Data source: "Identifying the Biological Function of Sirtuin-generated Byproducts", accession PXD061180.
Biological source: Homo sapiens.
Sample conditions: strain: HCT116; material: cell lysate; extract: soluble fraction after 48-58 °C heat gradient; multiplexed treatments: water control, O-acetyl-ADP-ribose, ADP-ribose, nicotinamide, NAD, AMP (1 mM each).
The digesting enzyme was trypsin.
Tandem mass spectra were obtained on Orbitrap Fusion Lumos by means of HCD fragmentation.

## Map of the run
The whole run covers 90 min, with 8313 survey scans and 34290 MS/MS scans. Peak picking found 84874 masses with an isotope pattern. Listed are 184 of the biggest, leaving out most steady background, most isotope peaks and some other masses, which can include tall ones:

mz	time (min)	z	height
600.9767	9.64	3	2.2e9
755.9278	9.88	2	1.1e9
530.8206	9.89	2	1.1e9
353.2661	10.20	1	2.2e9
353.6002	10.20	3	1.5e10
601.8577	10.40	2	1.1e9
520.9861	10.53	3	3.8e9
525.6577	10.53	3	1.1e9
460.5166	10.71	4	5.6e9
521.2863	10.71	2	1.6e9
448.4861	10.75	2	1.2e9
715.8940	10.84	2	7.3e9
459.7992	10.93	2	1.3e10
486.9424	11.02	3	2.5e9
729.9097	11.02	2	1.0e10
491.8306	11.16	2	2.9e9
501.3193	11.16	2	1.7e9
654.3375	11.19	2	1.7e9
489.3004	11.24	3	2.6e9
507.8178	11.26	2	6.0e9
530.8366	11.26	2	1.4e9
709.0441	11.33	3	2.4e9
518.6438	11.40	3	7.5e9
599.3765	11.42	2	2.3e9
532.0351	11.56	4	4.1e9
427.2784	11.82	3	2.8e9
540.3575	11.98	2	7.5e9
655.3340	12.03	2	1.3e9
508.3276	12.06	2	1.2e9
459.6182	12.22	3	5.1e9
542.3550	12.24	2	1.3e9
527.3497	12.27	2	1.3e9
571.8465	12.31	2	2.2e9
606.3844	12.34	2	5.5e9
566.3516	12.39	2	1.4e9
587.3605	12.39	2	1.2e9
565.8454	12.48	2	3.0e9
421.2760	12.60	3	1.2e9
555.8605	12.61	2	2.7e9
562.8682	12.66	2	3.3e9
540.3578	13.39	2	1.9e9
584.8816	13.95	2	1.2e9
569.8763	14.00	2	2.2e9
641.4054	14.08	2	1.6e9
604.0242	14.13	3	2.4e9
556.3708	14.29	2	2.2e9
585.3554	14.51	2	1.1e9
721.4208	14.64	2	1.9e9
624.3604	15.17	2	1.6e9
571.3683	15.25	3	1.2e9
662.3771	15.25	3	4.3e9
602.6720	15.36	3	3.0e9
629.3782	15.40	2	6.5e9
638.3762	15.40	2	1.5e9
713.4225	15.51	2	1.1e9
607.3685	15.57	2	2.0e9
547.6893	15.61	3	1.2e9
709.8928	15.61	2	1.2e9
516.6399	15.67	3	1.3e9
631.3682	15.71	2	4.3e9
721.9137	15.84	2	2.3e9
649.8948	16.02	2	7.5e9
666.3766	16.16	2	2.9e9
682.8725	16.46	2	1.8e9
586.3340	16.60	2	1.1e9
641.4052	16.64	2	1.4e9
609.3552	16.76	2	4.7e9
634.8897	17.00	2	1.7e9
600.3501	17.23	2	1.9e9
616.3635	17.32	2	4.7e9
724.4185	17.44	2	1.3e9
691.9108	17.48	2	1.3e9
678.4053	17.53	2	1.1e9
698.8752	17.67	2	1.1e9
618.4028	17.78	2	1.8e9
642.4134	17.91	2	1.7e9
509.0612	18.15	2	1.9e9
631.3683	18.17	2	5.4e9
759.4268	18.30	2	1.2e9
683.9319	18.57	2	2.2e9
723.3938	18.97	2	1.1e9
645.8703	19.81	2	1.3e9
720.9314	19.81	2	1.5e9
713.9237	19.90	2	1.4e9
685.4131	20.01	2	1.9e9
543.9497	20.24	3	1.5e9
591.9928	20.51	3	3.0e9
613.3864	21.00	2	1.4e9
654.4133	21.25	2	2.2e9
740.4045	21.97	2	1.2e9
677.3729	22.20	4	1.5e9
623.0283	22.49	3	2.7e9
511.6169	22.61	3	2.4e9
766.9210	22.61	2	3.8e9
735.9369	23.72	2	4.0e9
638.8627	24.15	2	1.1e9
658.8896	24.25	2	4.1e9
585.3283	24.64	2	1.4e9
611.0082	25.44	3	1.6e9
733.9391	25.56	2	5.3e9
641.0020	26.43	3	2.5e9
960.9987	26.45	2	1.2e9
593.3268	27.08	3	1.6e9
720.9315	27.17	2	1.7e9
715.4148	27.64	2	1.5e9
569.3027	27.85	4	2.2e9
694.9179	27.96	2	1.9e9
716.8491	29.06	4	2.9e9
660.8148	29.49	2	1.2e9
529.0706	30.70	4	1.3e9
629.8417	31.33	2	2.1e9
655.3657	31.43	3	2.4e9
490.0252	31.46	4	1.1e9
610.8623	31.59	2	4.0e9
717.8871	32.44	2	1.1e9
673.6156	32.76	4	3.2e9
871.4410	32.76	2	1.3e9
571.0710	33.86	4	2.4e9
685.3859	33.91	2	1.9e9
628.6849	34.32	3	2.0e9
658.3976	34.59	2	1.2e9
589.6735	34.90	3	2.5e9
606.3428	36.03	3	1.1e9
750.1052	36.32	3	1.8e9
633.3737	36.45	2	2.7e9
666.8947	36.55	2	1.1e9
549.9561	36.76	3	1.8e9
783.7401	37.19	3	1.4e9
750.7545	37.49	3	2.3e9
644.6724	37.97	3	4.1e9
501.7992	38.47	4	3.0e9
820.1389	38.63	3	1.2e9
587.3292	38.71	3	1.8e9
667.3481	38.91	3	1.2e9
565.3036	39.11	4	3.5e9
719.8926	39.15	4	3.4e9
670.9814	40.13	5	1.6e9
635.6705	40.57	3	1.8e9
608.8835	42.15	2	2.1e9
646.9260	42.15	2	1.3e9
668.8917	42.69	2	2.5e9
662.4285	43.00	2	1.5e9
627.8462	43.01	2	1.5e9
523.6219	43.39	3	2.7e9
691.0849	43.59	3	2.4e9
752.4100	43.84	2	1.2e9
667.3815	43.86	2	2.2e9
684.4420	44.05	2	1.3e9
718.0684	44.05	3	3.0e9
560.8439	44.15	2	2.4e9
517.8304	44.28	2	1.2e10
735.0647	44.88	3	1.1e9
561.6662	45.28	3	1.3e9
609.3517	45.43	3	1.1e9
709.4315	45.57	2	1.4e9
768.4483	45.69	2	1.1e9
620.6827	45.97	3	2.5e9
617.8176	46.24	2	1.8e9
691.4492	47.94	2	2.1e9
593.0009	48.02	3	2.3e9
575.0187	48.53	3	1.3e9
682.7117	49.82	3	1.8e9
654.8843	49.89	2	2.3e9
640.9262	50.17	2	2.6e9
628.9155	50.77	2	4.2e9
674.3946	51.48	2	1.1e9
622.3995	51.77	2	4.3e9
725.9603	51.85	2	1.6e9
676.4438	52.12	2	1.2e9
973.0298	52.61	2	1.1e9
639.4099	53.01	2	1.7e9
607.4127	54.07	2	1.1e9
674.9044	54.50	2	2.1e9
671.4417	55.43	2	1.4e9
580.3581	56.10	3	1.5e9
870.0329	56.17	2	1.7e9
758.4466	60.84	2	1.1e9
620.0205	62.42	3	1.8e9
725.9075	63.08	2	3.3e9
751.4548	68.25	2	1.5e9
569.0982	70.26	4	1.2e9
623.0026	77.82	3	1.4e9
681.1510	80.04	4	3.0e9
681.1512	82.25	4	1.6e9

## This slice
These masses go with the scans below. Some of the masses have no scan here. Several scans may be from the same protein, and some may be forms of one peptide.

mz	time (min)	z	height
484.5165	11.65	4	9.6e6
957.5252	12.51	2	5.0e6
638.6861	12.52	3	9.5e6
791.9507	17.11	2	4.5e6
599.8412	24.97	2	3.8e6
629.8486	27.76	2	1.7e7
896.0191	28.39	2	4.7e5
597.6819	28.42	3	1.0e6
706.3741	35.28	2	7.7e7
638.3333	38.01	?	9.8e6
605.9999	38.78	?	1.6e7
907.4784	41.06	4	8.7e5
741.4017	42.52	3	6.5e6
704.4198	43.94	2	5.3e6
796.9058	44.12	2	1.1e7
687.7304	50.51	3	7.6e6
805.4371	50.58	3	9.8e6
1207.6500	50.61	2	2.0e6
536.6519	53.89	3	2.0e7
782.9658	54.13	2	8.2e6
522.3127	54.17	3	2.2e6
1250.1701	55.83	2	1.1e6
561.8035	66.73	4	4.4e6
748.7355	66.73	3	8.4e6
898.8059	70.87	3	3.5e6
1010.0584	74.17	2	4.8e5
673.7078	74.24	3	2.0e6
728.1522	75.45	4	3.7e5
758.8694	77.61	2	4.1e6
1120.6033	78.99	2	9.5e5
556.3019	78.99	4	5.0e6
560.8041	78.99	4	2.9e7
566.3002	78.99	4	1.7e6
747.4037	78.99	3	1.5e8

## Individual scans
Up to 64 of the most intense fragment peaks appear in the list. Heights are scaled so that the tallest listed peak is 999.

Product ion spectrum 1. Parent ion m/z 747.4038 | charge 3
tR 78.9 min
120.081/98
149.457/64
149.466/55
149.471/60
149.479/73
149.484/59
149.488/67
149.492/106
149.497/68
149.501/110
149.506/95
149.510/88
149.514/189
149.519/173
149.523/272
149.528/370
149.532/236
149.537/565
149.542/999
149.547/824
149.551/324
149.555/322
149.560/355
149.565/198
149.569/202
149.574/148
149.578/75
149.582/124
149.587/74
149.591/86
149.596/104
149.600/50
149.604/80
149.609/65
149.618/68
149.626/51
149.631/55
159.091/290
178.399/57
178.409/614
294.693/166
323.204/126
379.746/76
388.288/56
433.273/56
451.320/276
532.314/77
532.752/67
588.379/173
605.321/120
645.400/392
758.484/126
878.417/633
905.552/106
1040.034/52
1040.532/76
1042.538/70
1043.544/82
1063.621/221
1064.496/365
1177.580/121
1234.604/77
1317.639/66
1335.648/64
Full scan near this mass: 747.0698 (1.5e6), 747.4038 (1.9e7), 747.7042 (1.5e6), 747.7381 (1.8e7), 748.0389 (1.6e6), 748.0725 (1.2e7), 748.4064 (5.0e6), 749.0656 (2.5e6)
Assignments:
imm. F	120.08
imm. W	159.09
y2^2	294.69
y3^2	323.20
y4^2	379.75
b1	433.27
y1	451.32
y7^2	532.31
y2	588.38
b3	605.32
y3	645.40
y4	758.48
b6	878.42
y5	905.55
y7	1063.62
b7	1064.50
b8	1177.58
b9	1234.60
b10-H2O	1317.64
b10	1335.65
Assignment: (+304.21)-QGDTGDWIGTFLGHK(+304.21), 99%

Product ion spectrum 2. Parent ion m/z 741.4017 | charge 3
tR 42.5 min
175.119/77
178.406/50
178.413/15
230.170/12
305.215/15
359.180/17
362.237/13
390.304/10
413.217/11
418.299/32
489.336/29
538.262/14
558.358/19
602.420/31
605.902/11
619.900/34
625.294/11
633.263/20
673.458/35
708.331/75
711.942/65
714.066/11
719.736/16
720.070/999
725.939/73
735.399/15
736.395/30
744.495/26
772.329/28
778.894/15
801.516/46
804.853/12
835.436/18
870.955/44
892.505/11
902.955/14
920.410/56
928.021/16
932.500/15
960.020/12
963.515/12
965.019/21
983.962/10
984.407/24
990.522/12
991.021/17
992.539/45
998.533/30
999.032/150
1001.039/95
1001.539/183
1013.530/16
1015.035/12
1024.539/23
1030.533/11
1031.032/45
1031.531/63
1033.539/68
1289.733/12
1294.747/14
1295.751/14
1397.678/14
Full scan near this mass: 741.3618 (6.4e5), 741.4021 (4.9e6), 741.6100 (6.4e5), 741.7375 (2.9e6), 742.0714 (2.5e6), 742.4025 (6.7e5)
Assignments:
y1	175.12
tag ion	305.22
a1	390.30
b1	418.30
b2	489.34
y4	538.26
b3	602.42
b10^2	619.90
y5	625.29
b4	673.46
y6-CH4SO	708.33
prec-CH4SO^3	720.07
b12^2	725.94
prec-H2O^3	735.40
b5	744.50
y6	772.33
b6	801.52
y17-CH4SO^2	870.96
y17^2	902.96
y8-CH4SO	920.41
b16^2	960.02
y8	984.41
b17^2	1024.54
Assignment: (+304.21)-LALAAGPALRPDM(+15.99)SYAER, 99%

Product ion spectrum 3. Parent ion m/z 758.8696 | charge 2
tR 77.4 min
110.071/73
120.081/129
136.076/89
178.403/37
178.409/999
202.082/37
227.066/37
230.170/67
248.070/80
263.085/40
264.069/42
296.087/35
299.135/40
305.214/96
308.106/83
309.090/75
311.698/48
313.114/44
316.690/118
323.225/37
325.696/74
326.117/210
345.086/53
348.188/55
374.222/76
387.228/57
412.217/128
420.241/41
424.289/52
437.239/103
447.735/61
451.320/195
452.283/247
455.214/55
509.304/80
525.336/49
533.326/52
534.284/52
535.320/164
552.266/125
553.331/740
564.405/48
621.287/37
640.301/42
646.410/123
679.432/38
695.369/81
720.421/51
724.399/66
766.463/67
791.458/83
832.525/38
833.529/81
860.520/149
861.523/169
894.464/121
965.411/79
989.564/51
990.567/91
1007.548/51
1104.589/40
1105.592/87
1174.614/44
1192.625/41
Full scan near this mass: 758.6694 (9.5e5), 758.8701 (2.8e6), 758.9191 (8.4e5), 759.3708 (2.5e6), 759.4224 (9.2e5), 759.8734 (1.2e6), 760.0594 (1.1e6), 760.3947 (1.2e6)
Assignments:
imm. F	120.08
tag ion	305.21
y2-H2O	308.11
y2	326.12
a1	424.29
internal PPLE	437.24
b1	452.28
internal PLED	455.21
a2	525.34
b2-H2O	535.32
internal PPLED	552.27
b2	553.33
a5	832.53
b5	860.52
b6	989.56
b7	1104.59
Assignment: (+304.21)-FTPPLEDSC(+57.02)F, 99%

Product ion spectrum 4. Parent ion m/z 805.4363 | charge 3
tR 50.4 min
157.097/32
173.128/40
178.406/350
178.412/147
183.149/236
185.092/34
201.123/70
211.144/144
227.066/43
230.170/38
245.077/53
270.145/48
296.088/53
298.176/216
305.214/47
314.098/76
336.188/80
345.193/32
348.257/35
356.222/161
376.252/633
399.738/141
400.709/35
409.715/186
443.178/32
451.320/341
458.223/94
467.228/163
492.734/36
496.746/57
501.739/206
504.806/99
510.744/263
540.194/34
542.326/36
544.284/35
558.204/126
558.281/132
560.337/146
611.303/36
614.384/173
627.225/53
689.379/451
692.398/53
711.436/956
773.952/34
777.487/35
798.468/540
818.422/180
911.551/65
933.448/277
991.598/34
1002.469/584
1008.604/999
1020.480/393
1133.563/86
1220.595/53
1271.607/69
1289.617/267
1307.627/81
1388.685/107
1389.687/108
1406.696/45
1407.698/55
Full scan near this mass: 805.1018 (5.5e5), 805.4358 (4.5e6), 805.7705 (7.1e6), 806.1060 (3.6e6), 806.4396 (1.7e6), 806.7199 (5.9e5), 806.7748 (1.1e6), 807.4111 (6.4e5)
Assignments:
internal PS-CO	157.10
internal SL-CO	173.13
internal PI-CO	183.15
internal PS	185.09
internal SL	201.12
internal PI	211.14
internal ED-H2O	227.07
internal ED	245.08
internal PIS	298.18
tag ion	305.21
a1	348.26
y3^2	356.22
b1	376.25
y4^2	399.74
internal PSEE	443.18
y1	451.32
y6^2	504.81
b3-H2O	542.33
internal PSEED	558.20
b3	560.34
y2	614.38
b4	689.38
y3	711.44
y4	798.47
b5	818.42
y5	911.55
b6	933.45
b7-H2O	1002.47
y6	1008.60
b7	1020.48
b8	1133.56
b9	1220.60
b10-H2O	1289.62
b10	1307.63
b11-H2O	1388.69
b11-H2O M+1	1389.69
b11	1406.70
b11 M+1	1407.70
Assignment: (+304.21)-APSEEDSLSSVPISPYK(+304.21), 99%

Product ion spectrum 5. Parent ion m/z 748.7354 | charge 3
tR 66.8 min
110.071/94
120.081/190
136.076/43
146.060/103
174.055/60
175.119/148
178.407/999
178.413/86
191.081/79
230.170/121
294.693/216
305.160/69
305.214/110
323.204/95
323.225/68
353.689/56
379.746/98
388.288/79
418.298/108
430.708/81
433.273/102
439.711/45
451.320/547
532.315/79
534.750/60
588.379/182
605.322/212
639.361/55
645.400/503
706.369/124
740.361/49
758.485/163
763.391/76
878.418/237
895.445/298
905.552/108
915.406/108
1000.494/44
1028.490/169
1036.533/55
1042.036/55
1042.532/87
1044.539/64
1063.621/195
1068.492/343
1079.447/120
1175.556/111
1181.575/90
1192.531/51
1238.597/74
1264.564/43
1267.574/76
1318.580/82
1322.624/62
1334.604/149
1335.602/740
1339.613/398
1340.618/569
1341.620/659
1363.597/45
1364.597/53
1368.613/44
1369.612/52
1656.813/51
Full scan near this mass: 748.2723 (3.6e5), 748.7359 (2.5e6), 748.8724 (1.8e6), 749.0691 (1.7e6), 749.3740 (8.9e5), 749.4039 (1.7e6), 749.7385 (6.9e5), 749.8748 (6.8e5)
Compared with scan 1, this peptide measures about 3.99 Da heavier. The peaks in common include scan 1's y2^2, y3, y3^2, y4, y4^2, y5, y7 and y7^2. Shifted by that mass: scan 1's b7 to 1068.49, b8 to 1181.58, b9 to 1238.60.
Assignments:
imm. H	110.07
imm. F	120.08
y2^2	294.69
tag ion	305.21
y3^2	323.20
y4^2	379.75
b1	433.27
y1	451.32
y7^2	532.32
y2	588.38
b3	605.32
y3	645.40
b4	706.37
y4	758.49
b5	763.39
b6	878.42
y5	905.55
y7	1063.62
b7	1068.49
b8	1181.58
b9	1238.60
b10-NH3	1322.62
b13	1656.81
Assignment: (+304.21)-QGDTGDW(+3.99)IGTFLGHK(+304.21), 90%

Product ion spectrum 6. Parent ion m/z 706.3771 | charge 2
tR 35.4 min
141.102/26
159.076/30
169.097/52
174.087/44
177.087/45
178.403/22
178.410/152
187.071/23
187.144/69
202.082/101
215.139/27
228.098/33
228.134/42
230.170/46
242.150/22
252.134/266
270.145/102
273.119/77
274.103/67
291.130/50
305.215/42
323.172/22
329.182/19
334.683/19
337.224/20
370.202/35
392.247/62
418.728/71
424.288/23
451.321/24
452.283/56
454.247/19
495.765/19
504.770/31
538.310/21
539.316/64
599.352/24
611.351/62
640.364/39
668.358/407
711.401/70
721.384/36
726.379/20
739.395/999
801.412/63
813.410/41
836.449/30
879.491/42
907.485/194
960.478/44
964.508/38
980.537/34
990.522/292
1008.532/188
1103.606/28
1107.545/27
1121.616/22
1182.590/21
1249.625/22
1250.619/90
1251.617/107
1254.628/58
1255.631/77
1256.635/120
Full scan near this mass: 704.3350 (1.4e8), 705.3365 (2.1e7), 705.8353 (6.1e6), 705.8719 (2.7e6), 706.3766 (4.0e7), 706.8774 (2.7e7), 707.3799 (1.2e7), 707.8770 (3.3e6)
Assignments:
internal AP-CO	141.10
y2-H2O	159.08
internal AP	169.10
internal NS-CO	174.09
y2	177.09
internal TI-CO	187.14
internal NS	202.08
internal TI	215.14
internal IN	228.13
internal PAT-H2O	252.13
internal PAT	270.15
y3-H2O	273.12
y3-NH3	274.10
y3	291.13
tag ion	305.22
internal TIN	329.18
b1	392.25
b2	539.32
a3	640.36
b3	668.36
a4	711.40
b4-H2O	721.38
y8-H2O	726.38
b4	739.40
b5	836.45
a6	879.49
b6	907.49
a7	980.54
b7-H2O	990.52
b7	1008.53
b8-H2O	1103.61
b8	1121.62
Assignment: (+304.21)-SFEAPATINSA, 90%

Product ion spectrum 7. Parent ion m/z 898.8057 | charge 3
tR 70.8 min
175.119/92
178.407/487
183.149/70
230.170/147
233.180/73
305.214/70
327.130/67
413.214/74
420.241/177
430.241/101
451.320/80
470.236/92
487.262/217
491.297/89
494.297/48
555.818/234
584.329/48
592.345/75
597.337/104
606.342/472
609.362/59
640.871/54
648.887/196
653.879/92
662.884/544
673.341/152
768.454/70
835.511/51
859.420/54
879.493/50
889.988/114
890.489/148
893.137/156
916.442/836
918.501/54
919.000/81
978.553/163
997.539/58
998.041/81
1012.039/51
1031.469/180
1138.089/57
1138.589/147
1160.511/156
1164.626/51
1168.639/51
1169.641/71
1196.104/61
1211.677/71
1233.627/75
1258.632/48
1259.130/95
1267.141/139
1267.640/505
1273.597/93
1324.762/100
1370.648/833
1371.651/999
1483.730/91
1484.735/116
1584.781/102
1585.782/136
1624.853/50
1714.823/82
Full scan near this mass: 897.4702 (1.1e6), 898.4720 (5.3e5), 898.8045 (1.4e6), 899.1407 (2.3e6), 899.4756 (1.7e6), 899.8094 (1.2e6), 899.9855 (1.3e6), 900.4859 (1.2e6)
Assignments:
y1	175.12
tag ion	305.21
y4-NH3	413.21
b1	420.24
y4	430.24
y5-NH3	470.24
y5	487.26
b3^2	491.30
b4^2	555.82
b5-H2O^2	597.34
b5^2	606.34
b6-H2O^2	653.88
b6^2	662.88
y6	673.34
b2-NH3	835.51
y7	859.42
b10^2	889.99
b10^2 M+1	890.49
prec-NH3^3	893.14
y8	916.44
b11^2	918.50
b11^2 M+1	919.00
y9	1031.47
y17^2	1138.09
y17^2 M+1	1138.59
y10	1160.51
b5	1211.68
y11	1273.60
b6	1324.76
y12	1370.65
y12 M+1	1371.65
y13	1483.73
y13 M+1	1484.74
y14	1584.78
y14 M+1	1585.78
Assignment: (+304.21)-DK(+304.21)EETLPLEDGWWGPGTR, 99%

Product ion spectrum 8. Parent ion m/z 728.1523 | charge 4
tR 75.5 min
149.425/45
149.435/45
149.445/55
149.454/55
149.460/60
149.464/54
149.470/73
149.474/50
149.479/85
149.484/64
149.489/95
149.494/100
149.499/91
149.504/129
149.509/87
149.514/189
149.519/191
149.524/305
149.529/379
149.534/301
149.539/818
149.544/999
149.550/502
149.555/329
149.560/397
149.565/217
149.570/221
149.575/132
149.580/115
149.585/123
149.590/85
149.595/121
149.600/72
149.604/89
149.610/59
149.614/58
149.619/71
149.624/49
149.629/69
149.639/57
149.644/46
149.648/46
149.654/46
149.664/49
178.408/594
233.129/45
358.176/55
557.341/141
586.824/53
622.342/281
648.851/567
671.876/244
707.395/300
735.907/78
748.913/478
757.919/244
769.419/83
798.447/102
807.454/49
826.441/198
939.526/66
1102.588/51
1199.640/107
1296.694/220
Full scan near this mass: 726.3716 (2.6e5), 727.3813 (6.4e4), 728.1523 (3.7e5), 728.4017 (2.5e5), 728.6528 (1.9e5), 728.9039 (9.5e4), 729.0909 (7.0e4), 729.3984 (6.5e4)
Assignments:
internal PPY	358.18
y5	557.34
b8^2	586.82
b9^2	622.34
y12^2	648.85
b10^2	671.88
b11^2	707.40
y14^2	748.91
b12^2	757.92
y7	769.42
b13-H2O^2	798.45
b13^2	807.45
y8	826.44
y9	939.53
y10	1102.59
y11	1199.64
y12	1296.69
Assignment: (+304.21)-RPPFEPGSAVATVPPYLGPDTPALR, 99%

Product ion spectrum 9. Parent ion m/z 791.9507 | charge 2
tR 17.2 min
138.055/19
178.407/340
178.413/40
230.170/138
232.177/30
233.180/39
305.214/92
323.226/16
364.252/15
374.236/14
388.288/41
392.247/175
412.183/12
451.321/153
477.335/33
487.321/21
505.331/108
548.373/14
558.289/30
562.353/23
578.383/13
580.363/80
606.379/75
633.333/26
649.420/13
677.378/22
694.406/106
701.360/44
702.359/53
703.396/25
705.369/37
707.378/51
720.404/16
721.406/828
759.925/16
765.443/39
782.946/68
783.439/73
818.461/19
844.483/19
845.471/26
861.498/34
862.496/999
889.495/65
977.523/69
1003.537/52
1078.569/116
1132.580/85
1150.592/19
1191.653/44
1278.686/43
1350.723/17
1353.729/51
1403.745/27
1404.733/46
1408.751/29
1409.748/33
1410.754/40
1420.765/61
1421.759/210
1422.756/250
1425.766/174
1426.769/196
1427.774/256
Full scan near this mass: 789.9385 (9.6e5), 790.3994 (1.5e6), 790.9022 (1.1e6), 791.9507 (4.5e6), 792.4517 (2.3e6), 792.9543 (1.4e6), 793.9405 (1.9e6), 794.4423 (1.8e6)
Assignments:
tag ion	305.21
a1	364.25
b1	392.25
internal PANE	412.18
y1	451.32
a2	477.34
b2-H2O	487.32
b2	505.33
y2-H2O	562.35
a3	578.38
y2	580.36
b3	606.38
y3-NH3	677.38
y3	694.41
b4-H2O	703.40
b4	721.41
y4	765.44
prec-H2O^2	782.95
prec-NH3^2	783.44
b5	818.46
y5-H2O	844.48
y5-NH3	845.47
a6	861.50
y5	862.50
b6	889.50
y6	977.52
b7	1003.54
y7	1078.57
b8	1132.58
y8	1191.65
Assignment: (+304.21)-SITDPANEK(+304.21), 99%

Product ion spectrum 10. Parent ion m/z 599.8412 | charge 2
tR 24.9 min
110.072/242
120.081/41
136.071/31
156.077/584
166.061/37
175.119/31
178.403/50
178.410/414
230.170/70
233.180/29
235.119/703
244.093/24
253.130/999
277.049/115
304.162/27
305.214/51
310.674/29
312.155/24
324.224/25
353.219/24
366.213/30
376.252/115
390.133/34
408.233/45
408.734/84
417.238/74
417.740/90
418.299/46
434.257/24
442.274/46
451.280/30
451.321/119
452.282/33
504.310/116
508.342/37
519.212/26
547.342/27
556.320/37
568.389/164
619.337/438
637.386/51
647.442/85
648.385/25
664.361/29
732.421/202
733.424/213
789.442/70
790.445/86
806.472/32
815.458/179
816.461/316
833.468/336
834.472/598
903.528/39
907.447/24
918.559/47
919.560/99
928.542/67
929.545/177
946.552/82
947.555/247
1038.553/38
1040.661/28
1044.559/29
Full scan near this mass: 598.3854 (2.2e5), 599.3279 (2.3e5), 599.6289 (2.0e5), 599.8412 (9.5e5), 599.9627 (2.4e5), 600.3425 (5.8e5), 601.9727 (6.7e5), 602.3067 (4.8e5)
Assignments:
imm. H	110.07
y1	156.08
y2-H2O	235.12
internal QD	244.09
y2	253.13
tag ion	305.21
y3	366.21
b1	376.25
b2	504.31
b3	619.34
b4	732.42
b5-H2O	815.46
b5	833.47
a6	918.56
b6-H2O	928.54
b6	946.55
Assignment: (+304.21)-AQDITLPH, 99%

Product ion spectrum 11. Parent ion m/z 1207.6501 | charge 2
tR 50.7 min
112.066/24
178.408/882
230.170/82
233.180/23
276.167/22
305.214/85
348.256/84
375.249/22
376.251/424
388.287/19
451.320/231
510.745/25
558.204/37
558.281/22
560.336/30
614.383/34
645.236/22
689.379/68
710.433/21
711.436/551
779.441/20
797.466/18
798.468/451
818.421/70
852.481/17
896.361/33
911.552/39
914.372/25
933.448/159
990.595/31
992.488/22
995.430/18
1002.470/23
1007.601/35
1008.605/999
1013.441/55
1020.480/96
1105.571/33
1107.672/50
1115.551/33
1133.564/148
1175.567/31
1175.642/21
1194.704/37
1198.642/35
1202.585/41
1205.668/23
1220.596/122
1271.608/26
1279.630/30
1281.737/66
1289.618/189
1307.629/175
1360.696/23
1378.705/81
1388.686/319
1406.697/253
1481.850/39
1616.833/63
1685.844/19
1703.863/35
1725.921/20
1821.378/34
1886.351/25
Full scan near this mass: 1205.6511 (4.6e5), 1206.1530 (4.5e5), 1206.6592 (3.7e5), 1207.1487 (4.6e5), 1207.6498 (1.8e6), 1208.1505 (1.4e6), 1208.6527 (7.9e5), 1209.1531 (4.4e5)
Same neutral mass as scan 4, in a different charge state and at about the same time. Shared peaks include scan 4's b10, b11, y1, y2, y3, y4, y5 and y6.
Assignments:
tag ion	305.21
a1	348.26
b1	376.25
y1	451.32
internal PSEED	558.20
b3	560.34
y2	614.38
internal PSEEDS	645.24
b4	689.38
y3	711.44
y4	798.47
b5	818.42
y5	911.55
b6	933.45
y6-H2O	990.60
a7	992.49
b7-H2O	1002.47
y6	1008.61
b7	1020.48
a8	1105.57
y7	1107.67
b8-H2O	1115.55
b8	1133.56
y8	1194.70
prec-H2O^2	1198.64
b9-H2O	1202.59
b9	1220.60
a10	1279.63
y9	1281.74
b10-H2O	1289.62
b10	1307.63
a11	1378.71
b11-H2O	1388.69
b11	1406.70
y11	1481.85
b13	1616.83
b14-H2O	1685.84
b14	1703.86
y13	1725.92
Assignment: (+304.21)-APSEEDSLSSVPISPYK(+304.21), 99%

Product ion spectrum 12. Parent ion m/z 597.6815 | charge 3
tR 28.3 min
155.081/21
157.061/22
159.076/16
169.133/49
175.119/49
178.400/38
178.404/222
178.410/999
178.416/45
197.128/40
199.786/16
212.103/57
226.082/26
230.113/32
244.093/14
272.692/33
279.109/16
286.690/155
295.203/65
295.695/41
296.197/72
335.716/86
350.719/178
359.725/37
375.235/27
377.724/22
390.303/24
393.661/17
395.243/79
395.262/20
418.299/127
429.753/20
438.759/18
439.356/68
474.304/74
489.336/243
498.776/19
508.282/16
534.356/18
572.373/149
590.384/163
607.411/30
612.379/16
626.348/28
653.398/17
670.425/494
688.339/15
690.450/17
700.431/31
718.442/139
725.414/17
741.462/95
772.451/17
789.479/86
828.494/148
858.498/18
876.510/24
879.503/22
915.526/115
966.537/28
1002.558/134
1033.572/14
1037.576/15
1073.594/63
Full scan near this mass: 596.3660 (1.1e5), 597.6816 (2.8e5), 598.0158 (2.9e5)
Assignments:
internal AS	159.08
internal PV-CO	169.13
y1	175.12
internal PV	197.13
internal TQ-H2O	212.10
internal TQ	230.11
internal PVV	296.20
y6^2	335.72
y3	375.24
a1	390.30
internal PVVV	395.26
b1	418.30
y4	474.30
b2	489.34
b3-H2O	572.37
b3	590.38
y6-NH3	653.40
y6	670.43
a4	690.45
b4-H2O	700.43
b4	718.44
y7	741.46
b5-NH3	772.45
b5	789.48
y8	828.49
b6-H2O	858.50
b6	876.51
y9	915.53
y10	1002.56
y11	1073.59
Assignment: (+304.21)-LATQASSSAPVVVTR, 99%

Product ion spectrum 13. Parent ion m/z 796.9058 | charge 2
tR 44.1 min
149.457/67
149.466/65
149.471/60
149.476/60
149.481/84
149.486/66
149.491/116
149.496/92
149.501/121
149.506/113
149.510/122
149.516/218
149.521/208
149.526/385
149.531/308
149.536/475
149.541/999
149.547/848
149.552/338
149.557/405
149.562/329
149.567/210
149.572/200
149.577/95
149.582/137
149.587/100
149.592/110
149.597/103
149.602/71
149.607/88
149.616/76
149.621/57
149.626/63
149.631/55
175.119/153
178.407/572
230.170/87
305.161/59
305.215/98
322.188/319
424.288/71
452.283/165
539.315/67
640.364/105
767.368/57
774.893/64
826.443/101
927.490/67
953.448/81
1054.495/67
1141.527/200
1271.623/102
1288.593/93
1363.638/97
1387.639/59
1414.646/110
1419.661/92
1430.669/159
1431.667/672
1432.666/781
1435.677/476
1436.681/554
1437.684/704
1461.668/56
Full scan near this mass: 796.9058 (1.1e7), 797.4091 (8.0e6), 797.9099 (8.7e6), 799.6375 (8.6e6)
Assignments:
y1	175.12
y2-NH3	305.16
tag ion	305.22
y2	322.19
a1	424.29
b1	452.28
b2	539.32
b3	640.36
y6	767.37
b4	826.44
b5	927.49
y7	953.45
y8	1054.50
y9	1141.53
b8	1271.62
Assignment: (+304.21)-FSTWTNTEFR, 90%

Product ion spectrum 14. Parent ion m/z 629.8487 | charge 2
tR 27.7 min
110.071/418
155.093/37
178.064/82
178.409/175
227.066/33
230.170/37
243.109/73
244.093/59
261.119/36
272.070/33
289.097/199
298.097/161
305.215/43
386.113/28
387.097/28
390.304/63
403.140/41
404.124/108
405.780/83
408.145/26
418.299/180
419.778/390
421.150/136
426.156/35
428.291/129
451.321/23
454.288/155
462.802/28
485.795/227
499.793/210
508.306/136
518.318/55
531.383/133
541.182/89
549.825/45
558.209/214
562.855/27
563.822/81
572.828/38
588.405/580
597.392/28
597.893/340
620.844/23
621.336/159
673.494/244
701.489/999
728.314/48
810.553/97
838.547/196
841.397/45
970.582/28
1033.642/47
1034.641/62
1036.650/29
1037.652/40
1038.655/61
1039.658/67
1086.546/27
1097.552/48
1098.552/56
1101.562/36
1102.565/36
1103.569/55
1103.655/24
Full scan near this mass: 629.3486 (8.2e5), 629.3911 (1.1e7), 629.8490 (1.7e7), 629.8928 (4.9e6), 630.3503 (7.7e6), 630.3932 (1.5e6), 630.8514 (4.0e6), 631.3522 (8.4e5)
Assignments:
imm. H	110.07
y2-H2O	243.11
y2-NH3	244.09
y2	261.12
internal C(+57.02)Q	289.10
internal HC(+57.02)	298.10
tag ion	305.22
a1	390.30
y3-H2O	403.14
y3-NH3	404.12
b1	418.30
b5^2	419.78
y3	421.15
internal HC(+57.02)Q	426.16
b6^2	499.79
b2	531.38
y4-NH3	541.18
y4	558.21
b7^2	563.82
b3	588.41
prec-H2O^2	620.84
prec-NH3^2	621.34
a4	673.49
b4	701.49
y6	728.31
a5	810.55
b5	838.55
y7	841.40
Assignment: (+304.21)-LLGIHC(+57.02)QN, 99%

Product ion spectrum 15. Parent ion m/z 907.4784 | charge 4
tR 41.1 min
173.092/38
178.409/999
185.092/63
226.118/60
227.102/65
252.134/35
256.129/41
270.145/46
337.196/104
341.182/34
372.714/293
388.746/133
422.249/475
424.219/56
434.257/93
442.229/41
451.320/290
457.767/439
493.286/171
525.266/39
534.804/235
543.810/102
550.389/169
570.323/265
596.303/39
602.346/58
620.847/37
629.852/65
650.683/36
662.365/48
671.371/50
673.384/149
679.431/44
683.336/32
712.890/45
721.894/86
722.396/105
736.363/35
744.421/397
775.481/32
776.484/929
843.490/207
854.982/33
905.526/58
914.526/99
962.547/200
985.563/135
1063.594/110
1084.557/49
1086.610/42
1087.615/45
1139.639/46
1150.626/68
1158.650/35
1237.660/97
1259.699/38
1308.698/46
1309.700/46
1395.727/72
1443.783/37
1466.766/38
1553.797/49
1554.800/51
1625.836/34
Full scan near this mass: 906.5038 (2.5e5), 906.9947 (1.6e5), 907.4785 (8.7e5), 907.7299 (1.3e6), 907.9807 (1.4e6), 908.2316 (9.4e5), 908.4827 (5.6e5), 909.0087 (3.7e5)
Assignments:
internal AT	173.09
internal EP	227.10
internal TPA-H2O	252.13
internal TPA	270.15
internal PATA	341.18
y4^2	388.75
b1	434.26
internal PATAT	442.23
y1	451.32
y2	550.39
b3	602.35
b4	673.38
y3	679.43
b5	744.42
y4	776.48
b6	843.49
y5	905.53
b7	914.53
y6	962.55
b8	985.56
y7	1063.59
b9	1086.61
b9 M+1	1087.62
b10-H2O	1139.64
y8	1150.63
y9	1237.66
y10	1308.70
y10 M+1	1309.70
y11	1395.73
y12	1466.77
y13	1553.80
y13 M+1	1554.80
Assignment: (+304.21)-EPAAAVAATATTTPATATTASASASSTGEPEVK(+304.21), 99%

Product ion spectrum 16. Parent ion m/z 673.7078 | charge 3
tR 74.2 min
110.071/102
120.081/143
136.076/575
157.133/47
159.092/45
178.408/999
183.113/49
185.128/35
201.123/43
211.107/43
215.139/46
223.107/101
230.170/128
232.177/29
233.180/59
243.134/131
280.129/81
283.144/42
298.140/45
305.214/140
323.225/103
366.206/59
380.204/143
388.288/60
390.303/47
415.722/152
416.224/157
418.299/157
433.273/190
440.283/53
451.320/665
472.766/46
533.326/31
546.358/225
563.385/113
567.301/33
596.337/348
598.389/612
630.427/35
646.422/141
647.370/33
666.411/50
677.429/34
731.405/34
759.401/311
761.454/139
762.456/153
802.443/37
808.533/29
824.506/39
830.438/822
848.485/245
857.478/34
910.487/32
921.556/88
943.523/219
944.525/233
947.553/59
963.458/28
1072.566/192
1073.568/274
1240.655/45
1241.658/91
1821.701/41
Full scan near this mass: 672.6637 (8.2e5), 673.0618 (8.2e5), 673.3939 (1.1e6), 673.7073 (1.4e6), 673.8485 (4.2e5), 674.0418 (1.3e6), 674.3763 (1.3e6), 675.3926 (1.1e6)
Assignments:
imm. F	120.08
imm. Y	136.08
internal AL-CO	157.13
internal AL	185.13
internal LE-CO	215.14
internal LE	243.13
tag ion	305.21
b1	433.27
y1	451.32
b2	596.34
y2	598.39
a3	731.41
b3	759.40
y3	761.45
a4	802.44
b4	830.44
y4	848.49
b5	943.52
b5 M+1	944.53
y5	947.55
b6	1072.57
b8-H2O	1240.66
Assignment: (+304.21)-QYYALEVSYFK(+304.21), 99%

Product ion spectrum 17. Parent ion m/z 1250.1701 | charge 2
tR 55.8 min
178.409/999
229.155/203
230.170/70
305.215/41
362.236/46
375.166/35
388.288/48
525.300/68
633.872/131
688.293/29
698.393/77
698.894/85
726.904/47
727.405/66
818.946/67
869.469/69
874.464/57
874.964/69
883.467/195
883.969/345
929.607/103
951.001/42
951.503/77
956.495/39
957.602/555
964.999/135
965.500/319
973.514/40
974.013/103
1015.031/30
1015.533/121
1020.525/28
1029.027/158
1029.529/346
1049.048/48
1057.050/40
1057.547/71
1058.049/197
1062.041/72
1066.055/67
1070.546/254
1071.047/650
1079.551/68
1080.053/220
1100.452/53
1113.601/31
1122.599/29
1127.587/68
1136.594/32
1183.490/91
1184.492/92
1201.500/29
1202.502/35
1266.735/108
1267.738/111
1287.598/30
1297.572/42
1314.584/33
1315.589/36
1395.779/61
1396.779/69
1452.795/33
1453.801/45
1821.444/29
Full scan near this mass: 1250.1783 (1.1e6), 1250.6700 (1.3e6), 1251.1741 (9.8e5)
Assignments:
y2	229.16
tag ion	305.22
b1	362.24
b2	525.30
b8^2	726.90
b8^2 M+1	727.41
b10^2	818.95
b11-H2O^2	874.46
b11-H2O^2 M+1	874.96
b11^2	883.47
b11^2 M+1	883.97
a3	929.61
b3	957.60
b12^2	965.00
b13^2	1029.03
y9-H2O	1029.53
b14-H2O^2	1070.55
b14-NH3^2	1071.05
b14^2	1079.55
b15-NH3^2	1127.59
b6	1266.74
b6 M+1	1267.74
b7	1395.78
b7 M+1	1396.78
b8	1452.80
b8 M+1	1453.80
Assignment: (+304.21)-GYK(+304.21)PPDEGPSEYQTIPL, 99%

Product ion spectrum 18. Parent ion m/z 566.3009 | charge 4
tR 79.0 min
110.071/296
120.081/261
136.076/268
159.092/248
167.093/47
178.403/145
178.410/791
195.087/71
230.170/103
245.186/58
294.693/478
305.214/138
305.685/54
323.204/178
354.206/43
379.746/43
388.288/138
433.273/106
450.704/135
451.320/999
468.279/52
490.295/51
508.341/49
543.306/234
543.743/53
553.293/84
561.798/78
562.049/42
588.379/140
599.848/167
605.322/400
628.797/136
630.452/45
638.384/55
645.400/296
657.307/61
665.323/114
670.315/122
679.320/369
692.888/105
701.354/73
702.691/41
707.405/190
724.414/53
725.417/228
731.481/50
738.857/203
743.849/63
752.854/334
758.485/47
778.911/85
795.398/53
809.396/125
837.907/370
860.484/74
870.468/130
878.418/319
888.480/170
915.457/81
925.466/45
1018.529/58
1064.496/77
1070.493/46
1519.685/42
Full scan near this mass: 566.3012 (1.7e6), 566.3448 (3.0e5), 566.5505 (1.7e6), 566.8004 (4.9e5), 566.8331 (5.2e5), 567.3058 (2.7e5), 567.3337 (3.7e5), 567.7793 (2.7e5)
Assignments: no assignments
Assignment: unknown

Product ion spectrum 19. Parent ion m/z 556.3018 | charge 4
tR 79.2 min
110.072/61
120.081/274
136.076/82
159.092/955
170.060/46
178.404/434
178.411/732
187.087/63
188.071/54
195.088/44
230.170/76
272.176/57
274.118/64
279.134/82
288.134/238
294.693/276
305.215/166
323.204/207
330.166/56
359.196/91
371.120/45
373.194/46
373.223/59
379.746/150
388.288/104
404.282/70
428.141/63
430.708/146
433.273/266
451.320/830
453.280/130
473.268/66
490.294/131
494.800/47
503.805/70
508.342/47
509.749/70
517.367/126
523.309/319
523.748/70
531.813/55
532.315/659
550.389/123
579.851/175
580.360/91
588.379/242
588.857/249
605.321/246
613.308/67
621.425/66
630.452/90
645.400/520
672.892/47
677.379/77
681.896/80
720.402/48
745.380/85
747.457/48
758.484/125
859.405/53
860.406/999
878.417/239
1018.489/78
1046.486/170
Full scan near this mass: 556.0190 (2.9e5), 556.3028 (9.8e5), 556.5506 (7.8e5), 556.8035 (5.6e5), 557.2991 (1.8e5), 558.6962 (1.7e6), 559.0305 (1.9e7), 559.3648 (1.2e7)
Compared with scan 1, the neutral mass is about 18.01 Da lighter. Shared peaks include scan 1's y1, y2, y2^2, y3, y3^2, y4, y4^2 and y7^2. Shifted by that mass: scan 1's b6 to 860.41, b7 to 1046.49.
Assignments:
imm. H	110.07
imm. F	120.08
imm. W	159.09
internal GH	195.09
y2^2	294.69
tag ion	305.22
y3^2	323.20
internal DT(-18.01)GD	371.12
y4^2	379.75
b1	433.27
y1	451.32
y5^2	453.28
b2-NH3	473.27
b2	490.29
y6-H2O^2	494.80
y6^2	503.81
y7-H2O^2	523.31
y7^2	532.32
y8-H2O^2	579.85
y2	588.38
y8^2	588.86
b3	605.32
y3	645.40
y9-H2O^2	672.89
y9^2	681.90
b5	745.38
y4	758.48
b6	860.41
a7	1018.49
b7	1046.49
Assignment: (+304.21)-QGDT(-18.01)GDWIGTFLGHK(+304.21), 70%; or (+304.21)-QGDTGD(-18.01)WIGTFLGHK(+304.21), 15%

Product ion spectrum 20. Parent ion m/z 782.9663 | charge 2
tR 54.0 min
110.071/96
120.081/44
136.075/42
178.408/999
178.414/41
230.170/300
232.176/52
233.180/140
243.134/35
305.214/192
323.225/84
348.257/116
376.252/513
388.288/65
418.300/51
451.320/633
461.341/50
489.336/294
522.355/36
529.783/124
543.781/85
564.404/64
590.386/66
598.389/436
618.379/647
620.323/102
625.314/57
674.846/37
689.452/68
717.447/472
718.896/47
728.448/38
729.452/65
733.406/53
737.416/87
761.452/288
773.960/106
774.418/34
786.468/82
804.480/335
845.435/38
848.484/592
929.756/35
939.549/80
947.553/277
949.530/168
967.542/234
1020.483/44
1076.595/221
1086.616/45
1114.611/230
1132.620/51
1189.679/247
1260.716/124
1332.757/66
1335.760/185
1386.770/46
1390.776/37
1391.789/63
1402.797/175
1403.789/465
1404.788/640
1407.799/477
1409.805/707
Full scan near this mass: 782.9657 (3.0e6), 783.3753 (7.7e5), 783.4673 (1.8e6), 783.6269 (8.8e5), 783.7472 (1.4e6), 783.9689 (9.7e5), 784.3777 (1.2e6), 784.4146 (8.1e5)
Relative to scan 16, this peptide measures about 454.18 Da lighter. Shared peaks include scan 16's y1, y2, y3, y4 and y5. Moved by the same mass: that scan's b4 to 376.25 (b1 here), b5 to 489.34 (b2 here), b6 to 618.38 (b3 here).
Assignments:
imm. F	120.08
imm. Y	136.08
internal LE	243.13
tag ion	305.21
a1	348.26
b1	376.25
y1	451.32
a2	461.34
b2	489.34
a3	590.39
y2	598.39
b3	618.38
a4	689.45
b4	717.45
y3	761.45
prec-H2O^2	773.96
b5-H2O	786.47
b5	804.48
y4	848.48
a6	939.55
y5	947.55
b6-H2O	949.53
b6	967.54
y6	1076.60
a7	1086.62
b7	1114.61
y7	1189.68
Assignment: (+304.21)-ALEVSYFK(+304.21), 99%

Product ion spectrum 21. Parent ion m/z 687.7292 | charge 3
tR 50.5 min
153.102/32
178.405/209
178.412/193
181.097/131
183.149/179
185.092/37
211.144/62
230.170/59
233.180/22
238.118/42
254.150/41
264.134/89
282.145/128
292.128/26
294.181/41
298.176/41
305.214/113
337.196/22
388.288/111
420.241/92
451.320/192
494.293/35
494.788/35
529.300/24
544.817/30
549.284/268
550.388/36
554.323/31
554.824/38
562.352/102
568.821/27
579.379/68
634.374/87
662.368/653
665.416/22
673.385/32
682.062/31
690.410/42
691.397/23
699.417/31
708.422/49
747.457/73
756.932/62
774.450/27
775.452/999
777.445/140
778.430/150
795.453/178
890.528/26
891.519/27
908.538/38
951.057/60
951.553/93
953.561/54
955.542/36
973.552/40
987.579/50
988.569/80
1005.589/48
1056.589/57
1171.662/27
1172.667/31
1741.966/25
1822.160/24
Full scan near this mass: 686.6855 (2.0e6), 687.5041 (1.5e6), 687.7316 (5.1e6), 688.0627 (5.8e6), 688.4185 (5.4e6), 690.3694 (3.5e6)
Assignments: no assignments
Assignment: no peptide assigned

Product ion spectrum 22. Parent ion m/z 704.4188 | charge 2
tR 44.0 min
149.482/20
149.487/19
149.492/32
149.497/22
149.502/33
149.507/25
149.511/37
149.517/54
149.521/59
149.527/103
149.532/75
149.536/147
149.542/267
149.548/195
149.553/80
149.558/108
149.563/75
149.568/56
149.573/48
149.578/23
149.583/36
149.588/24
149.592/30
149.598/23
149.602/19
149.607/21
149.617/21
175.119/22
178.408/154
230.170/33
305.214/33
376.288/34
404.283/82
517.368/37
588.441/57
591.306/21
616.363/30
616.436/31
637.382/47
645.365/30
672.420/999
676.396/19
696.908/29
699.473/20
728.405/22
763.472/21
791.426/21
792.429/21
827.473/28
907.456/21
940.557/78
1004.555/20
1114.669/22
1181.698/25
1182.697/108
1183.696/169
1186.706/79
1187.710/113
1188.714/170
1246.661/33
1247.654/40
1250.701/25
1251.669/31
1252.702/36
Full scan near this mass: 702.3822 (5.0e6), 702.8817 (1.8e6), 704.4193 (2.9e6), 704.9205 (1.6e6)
Assignments:
y1	175.12
tag ion	305.21
a1	376.29
b1	404.28
b2	517.37
a3	588.44
b3	616.44
y6	645.37
prec-CH4SO^2	672.42
b4-CH4SO	699.47
y7-CH4SO	728.41
b4	763.47
y8-CH4SO	827.47
y9-CH4SO	940.56
y9	1004.56
Assignment: (+304.21)-VLVM(+15.99)LAAQSR, 90%

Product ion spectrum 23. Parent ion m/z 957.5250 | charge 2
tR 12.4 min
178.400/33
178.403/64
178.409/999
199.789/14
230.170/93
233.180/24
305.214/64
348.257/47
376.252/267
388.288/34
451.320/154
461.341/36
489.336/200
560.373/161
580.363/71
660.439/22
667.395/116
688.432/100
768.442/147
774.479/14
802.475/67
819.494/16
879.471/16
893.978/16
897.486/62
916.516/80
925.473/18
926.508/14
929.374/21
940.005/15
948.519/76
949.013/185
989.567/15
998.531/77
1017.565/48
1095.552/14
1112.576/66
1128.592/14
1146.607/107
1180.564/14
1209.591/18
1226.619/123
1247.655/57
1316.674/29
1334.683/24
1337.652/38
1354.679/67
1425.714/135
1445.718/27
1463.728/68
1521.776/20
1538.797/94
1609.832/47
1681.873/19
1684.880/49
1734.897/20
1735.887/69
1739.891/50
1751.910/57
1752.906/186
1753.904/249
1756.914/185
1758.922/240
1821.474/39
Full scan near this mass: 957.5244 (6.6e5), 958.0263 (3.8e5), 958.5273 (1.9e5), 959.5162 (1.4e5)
Assignments:
tag ion	305.21
a1	348.26
b1	376.25
y1	451.32
a2	461.34
b2	489.34
b3	560.37
y2	580.36
a4	660.44
y3	667.40
b4	688.43
y4	768.44
a5	774.48
b5	802.48
y5-H2O	879.47
y5	897.49
b6	916.52
prec-H2O^2	948.52
prec-NH3^2	949.01
a7	989.57
y6	998.53
b7	1017.57
y7-NH3	1095.55
y7	1112.58
b8-H2O	1128.59
b8	1146.61
y8-NH3	1209.59
y8	1226.62
b9	1247.66
b10-H2O	1316.67
b10	1334.68
y9-NH3	1337.65
y9	1354.68
y10	1425.71
b11-H2O	1445.72
b11	1463.73
y11-NH3	1521.78
y11	1538.80
Assignment: (+304.21)-ALAQNNTETSEK(+304.21), 99%

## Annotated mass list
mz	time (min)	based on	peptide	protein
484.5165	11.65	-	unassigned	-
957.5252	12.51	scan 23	(+304.21)-ALAQNNTETSEK(+304.21)	RAP1GDS1
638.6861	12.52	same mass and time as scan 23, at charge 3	(+304.21)-ALAQNNTETSEK(+304.21)	RAP1GDS1
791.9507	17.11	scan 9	(+304.21)-SITDPANEK(+304.21)	RAP1GDS1
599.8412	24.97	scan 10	(+304.21)-AQDITLPH	TBRG4
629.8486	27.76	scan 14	(+304.21)-LLGIHC(+57.02)QN	RAP1GDS1
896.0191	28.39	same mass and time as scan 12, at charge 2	(+304.21)-LATQASSSAPVVVTR	FOXK1
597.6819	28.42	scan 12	(+304.21)-LATQASSSAPVVVTR	FOXK1
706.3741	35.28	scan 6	(+304.21)-SFEAPATINSA	STRAP
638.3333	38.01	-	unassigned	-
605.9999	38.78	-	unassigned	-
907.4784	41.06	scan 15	(+304.21)-EPAAAVAATATTTPATATTASASASSTGEPEVK(+304.21)	FOXK1
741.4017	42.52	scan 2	(+304.21)-LALAAGPALRPDM(+15.99)SYAER	ATN1
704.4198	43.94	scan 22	(+304.21)-VLVM(+15.99)LAAQSR	TBRG4
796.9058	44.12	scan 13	(+304.21)-FSTWTNTEFR	EPHX1
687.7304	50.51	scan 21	unassigned	-
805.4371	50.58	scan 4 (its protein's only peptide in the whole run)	(+304.21)-APSEEDSLSSVPISPYK(+304.21)	MRPS18B (rests on one peptide)
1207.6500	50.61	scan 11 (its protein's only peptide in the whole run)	(+304.21)-APSEEDSLSSVPISPYK(+304.21)	MRPS18B (rests on one peptide)
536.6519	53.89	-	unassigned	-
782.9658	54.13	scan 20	(+304.21)-ALEVSYFK(+304.21)	COPS5
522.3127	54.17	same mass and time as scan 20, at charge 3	(+304.21)-ALEVSYFK(+304.21)	COPS5
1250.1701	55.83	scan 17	(+304.21)-GYK(+304.21)PPDEGPSEYQTIPL	COPS5
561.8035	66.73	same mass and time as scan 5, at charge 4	(+304.21)-QGDTGDW(+3.99)IGTFLGHK(+304.21)	STRAP
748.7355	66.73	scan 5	(+304.21)-QGDTGDW(+3.99)IGTFLGHK(+304.21)	STRAP
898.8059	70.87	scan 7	(+304.21)-DK(+304.21)EETLPLEDGWWGPGTR	EPHX1
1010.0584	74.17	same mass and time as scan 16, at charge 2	(+304.21)-QYYALEVSYFK(+304.21)	COPS5
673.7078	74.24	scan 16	(+304.21)-QYYALEVSYFK(+304.21)	COPS5
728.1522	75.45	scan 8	(+304.21)-RPPFEPGSAVATVPPYLGPDTPALR	ATN1
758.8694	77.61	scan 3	(+304.21)-FTPPLEDSC(+57.02)F	EPHX1
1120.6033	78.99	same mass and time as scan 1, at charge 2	(+304.21)-QGDTGDWIGTFLGHK(+304.21)	STRAP
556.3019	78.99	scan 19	(+304.21)-QGDT(-18.01)GDWIGTFLGHK(+304.21) (site uncertain)	STRAP
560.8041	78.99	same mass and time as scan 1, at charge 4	(+304.21)-QGDTGDWIGTFLGHK(+304.21)	STRAP
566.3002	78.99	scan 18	unassigned	-
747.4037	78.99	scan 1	(+304.21)-QGDTGDWIGTFLGHK(+304.21)	STRAP

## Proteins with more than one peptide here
- Scans 1, 5, 6 and 19: 2 peptides of Serine-threonine kinase receptor-associated protein (STRAP, Q9Y3F4). These scans cover residues 45-59 and 219-229 of its 350 residues.
- Scans 2 and 8: 2 peptides of Atrophin-1 (ATN1, P54259). These scans cover residues 860-884 and 1003-1020 of its 1190 residues.
- Scans 3, 7 and 13: 3 peptides of Epoxide hydrolase 1 (EPHX1, P07099). These scans cover residues 22-39, 72-81 and 329-338 of its 455 residues.
- Scans 9, 14 and 23: 3 peptides of Rap1 GTPase-GDP dissociation stimulator 1 (RAP1GDS1, P52306). These scans cover residues 33-44, 145-153 and 188-195 of its 607 residues.
- Scans 10 and 22: 2 peptides of FAST kinase domain-containing protein 4 (TBRG4, Q969Z0). These scans cover residues 261-270 and 361-368 of its 631 residues.
- Scans 12 and 15: 2 peptides of Forkhead box protein K1 (FOXK1, P85037). These scans cover residues 649-663 and 671-703 of its 733 residues.
- Scans 16, 17 and 20: 3 peptides of COP9 signalosome complex subunit 5 (COPS5, Q92905). These scans cover residues 192-208 and 220-230 of its 334 residues.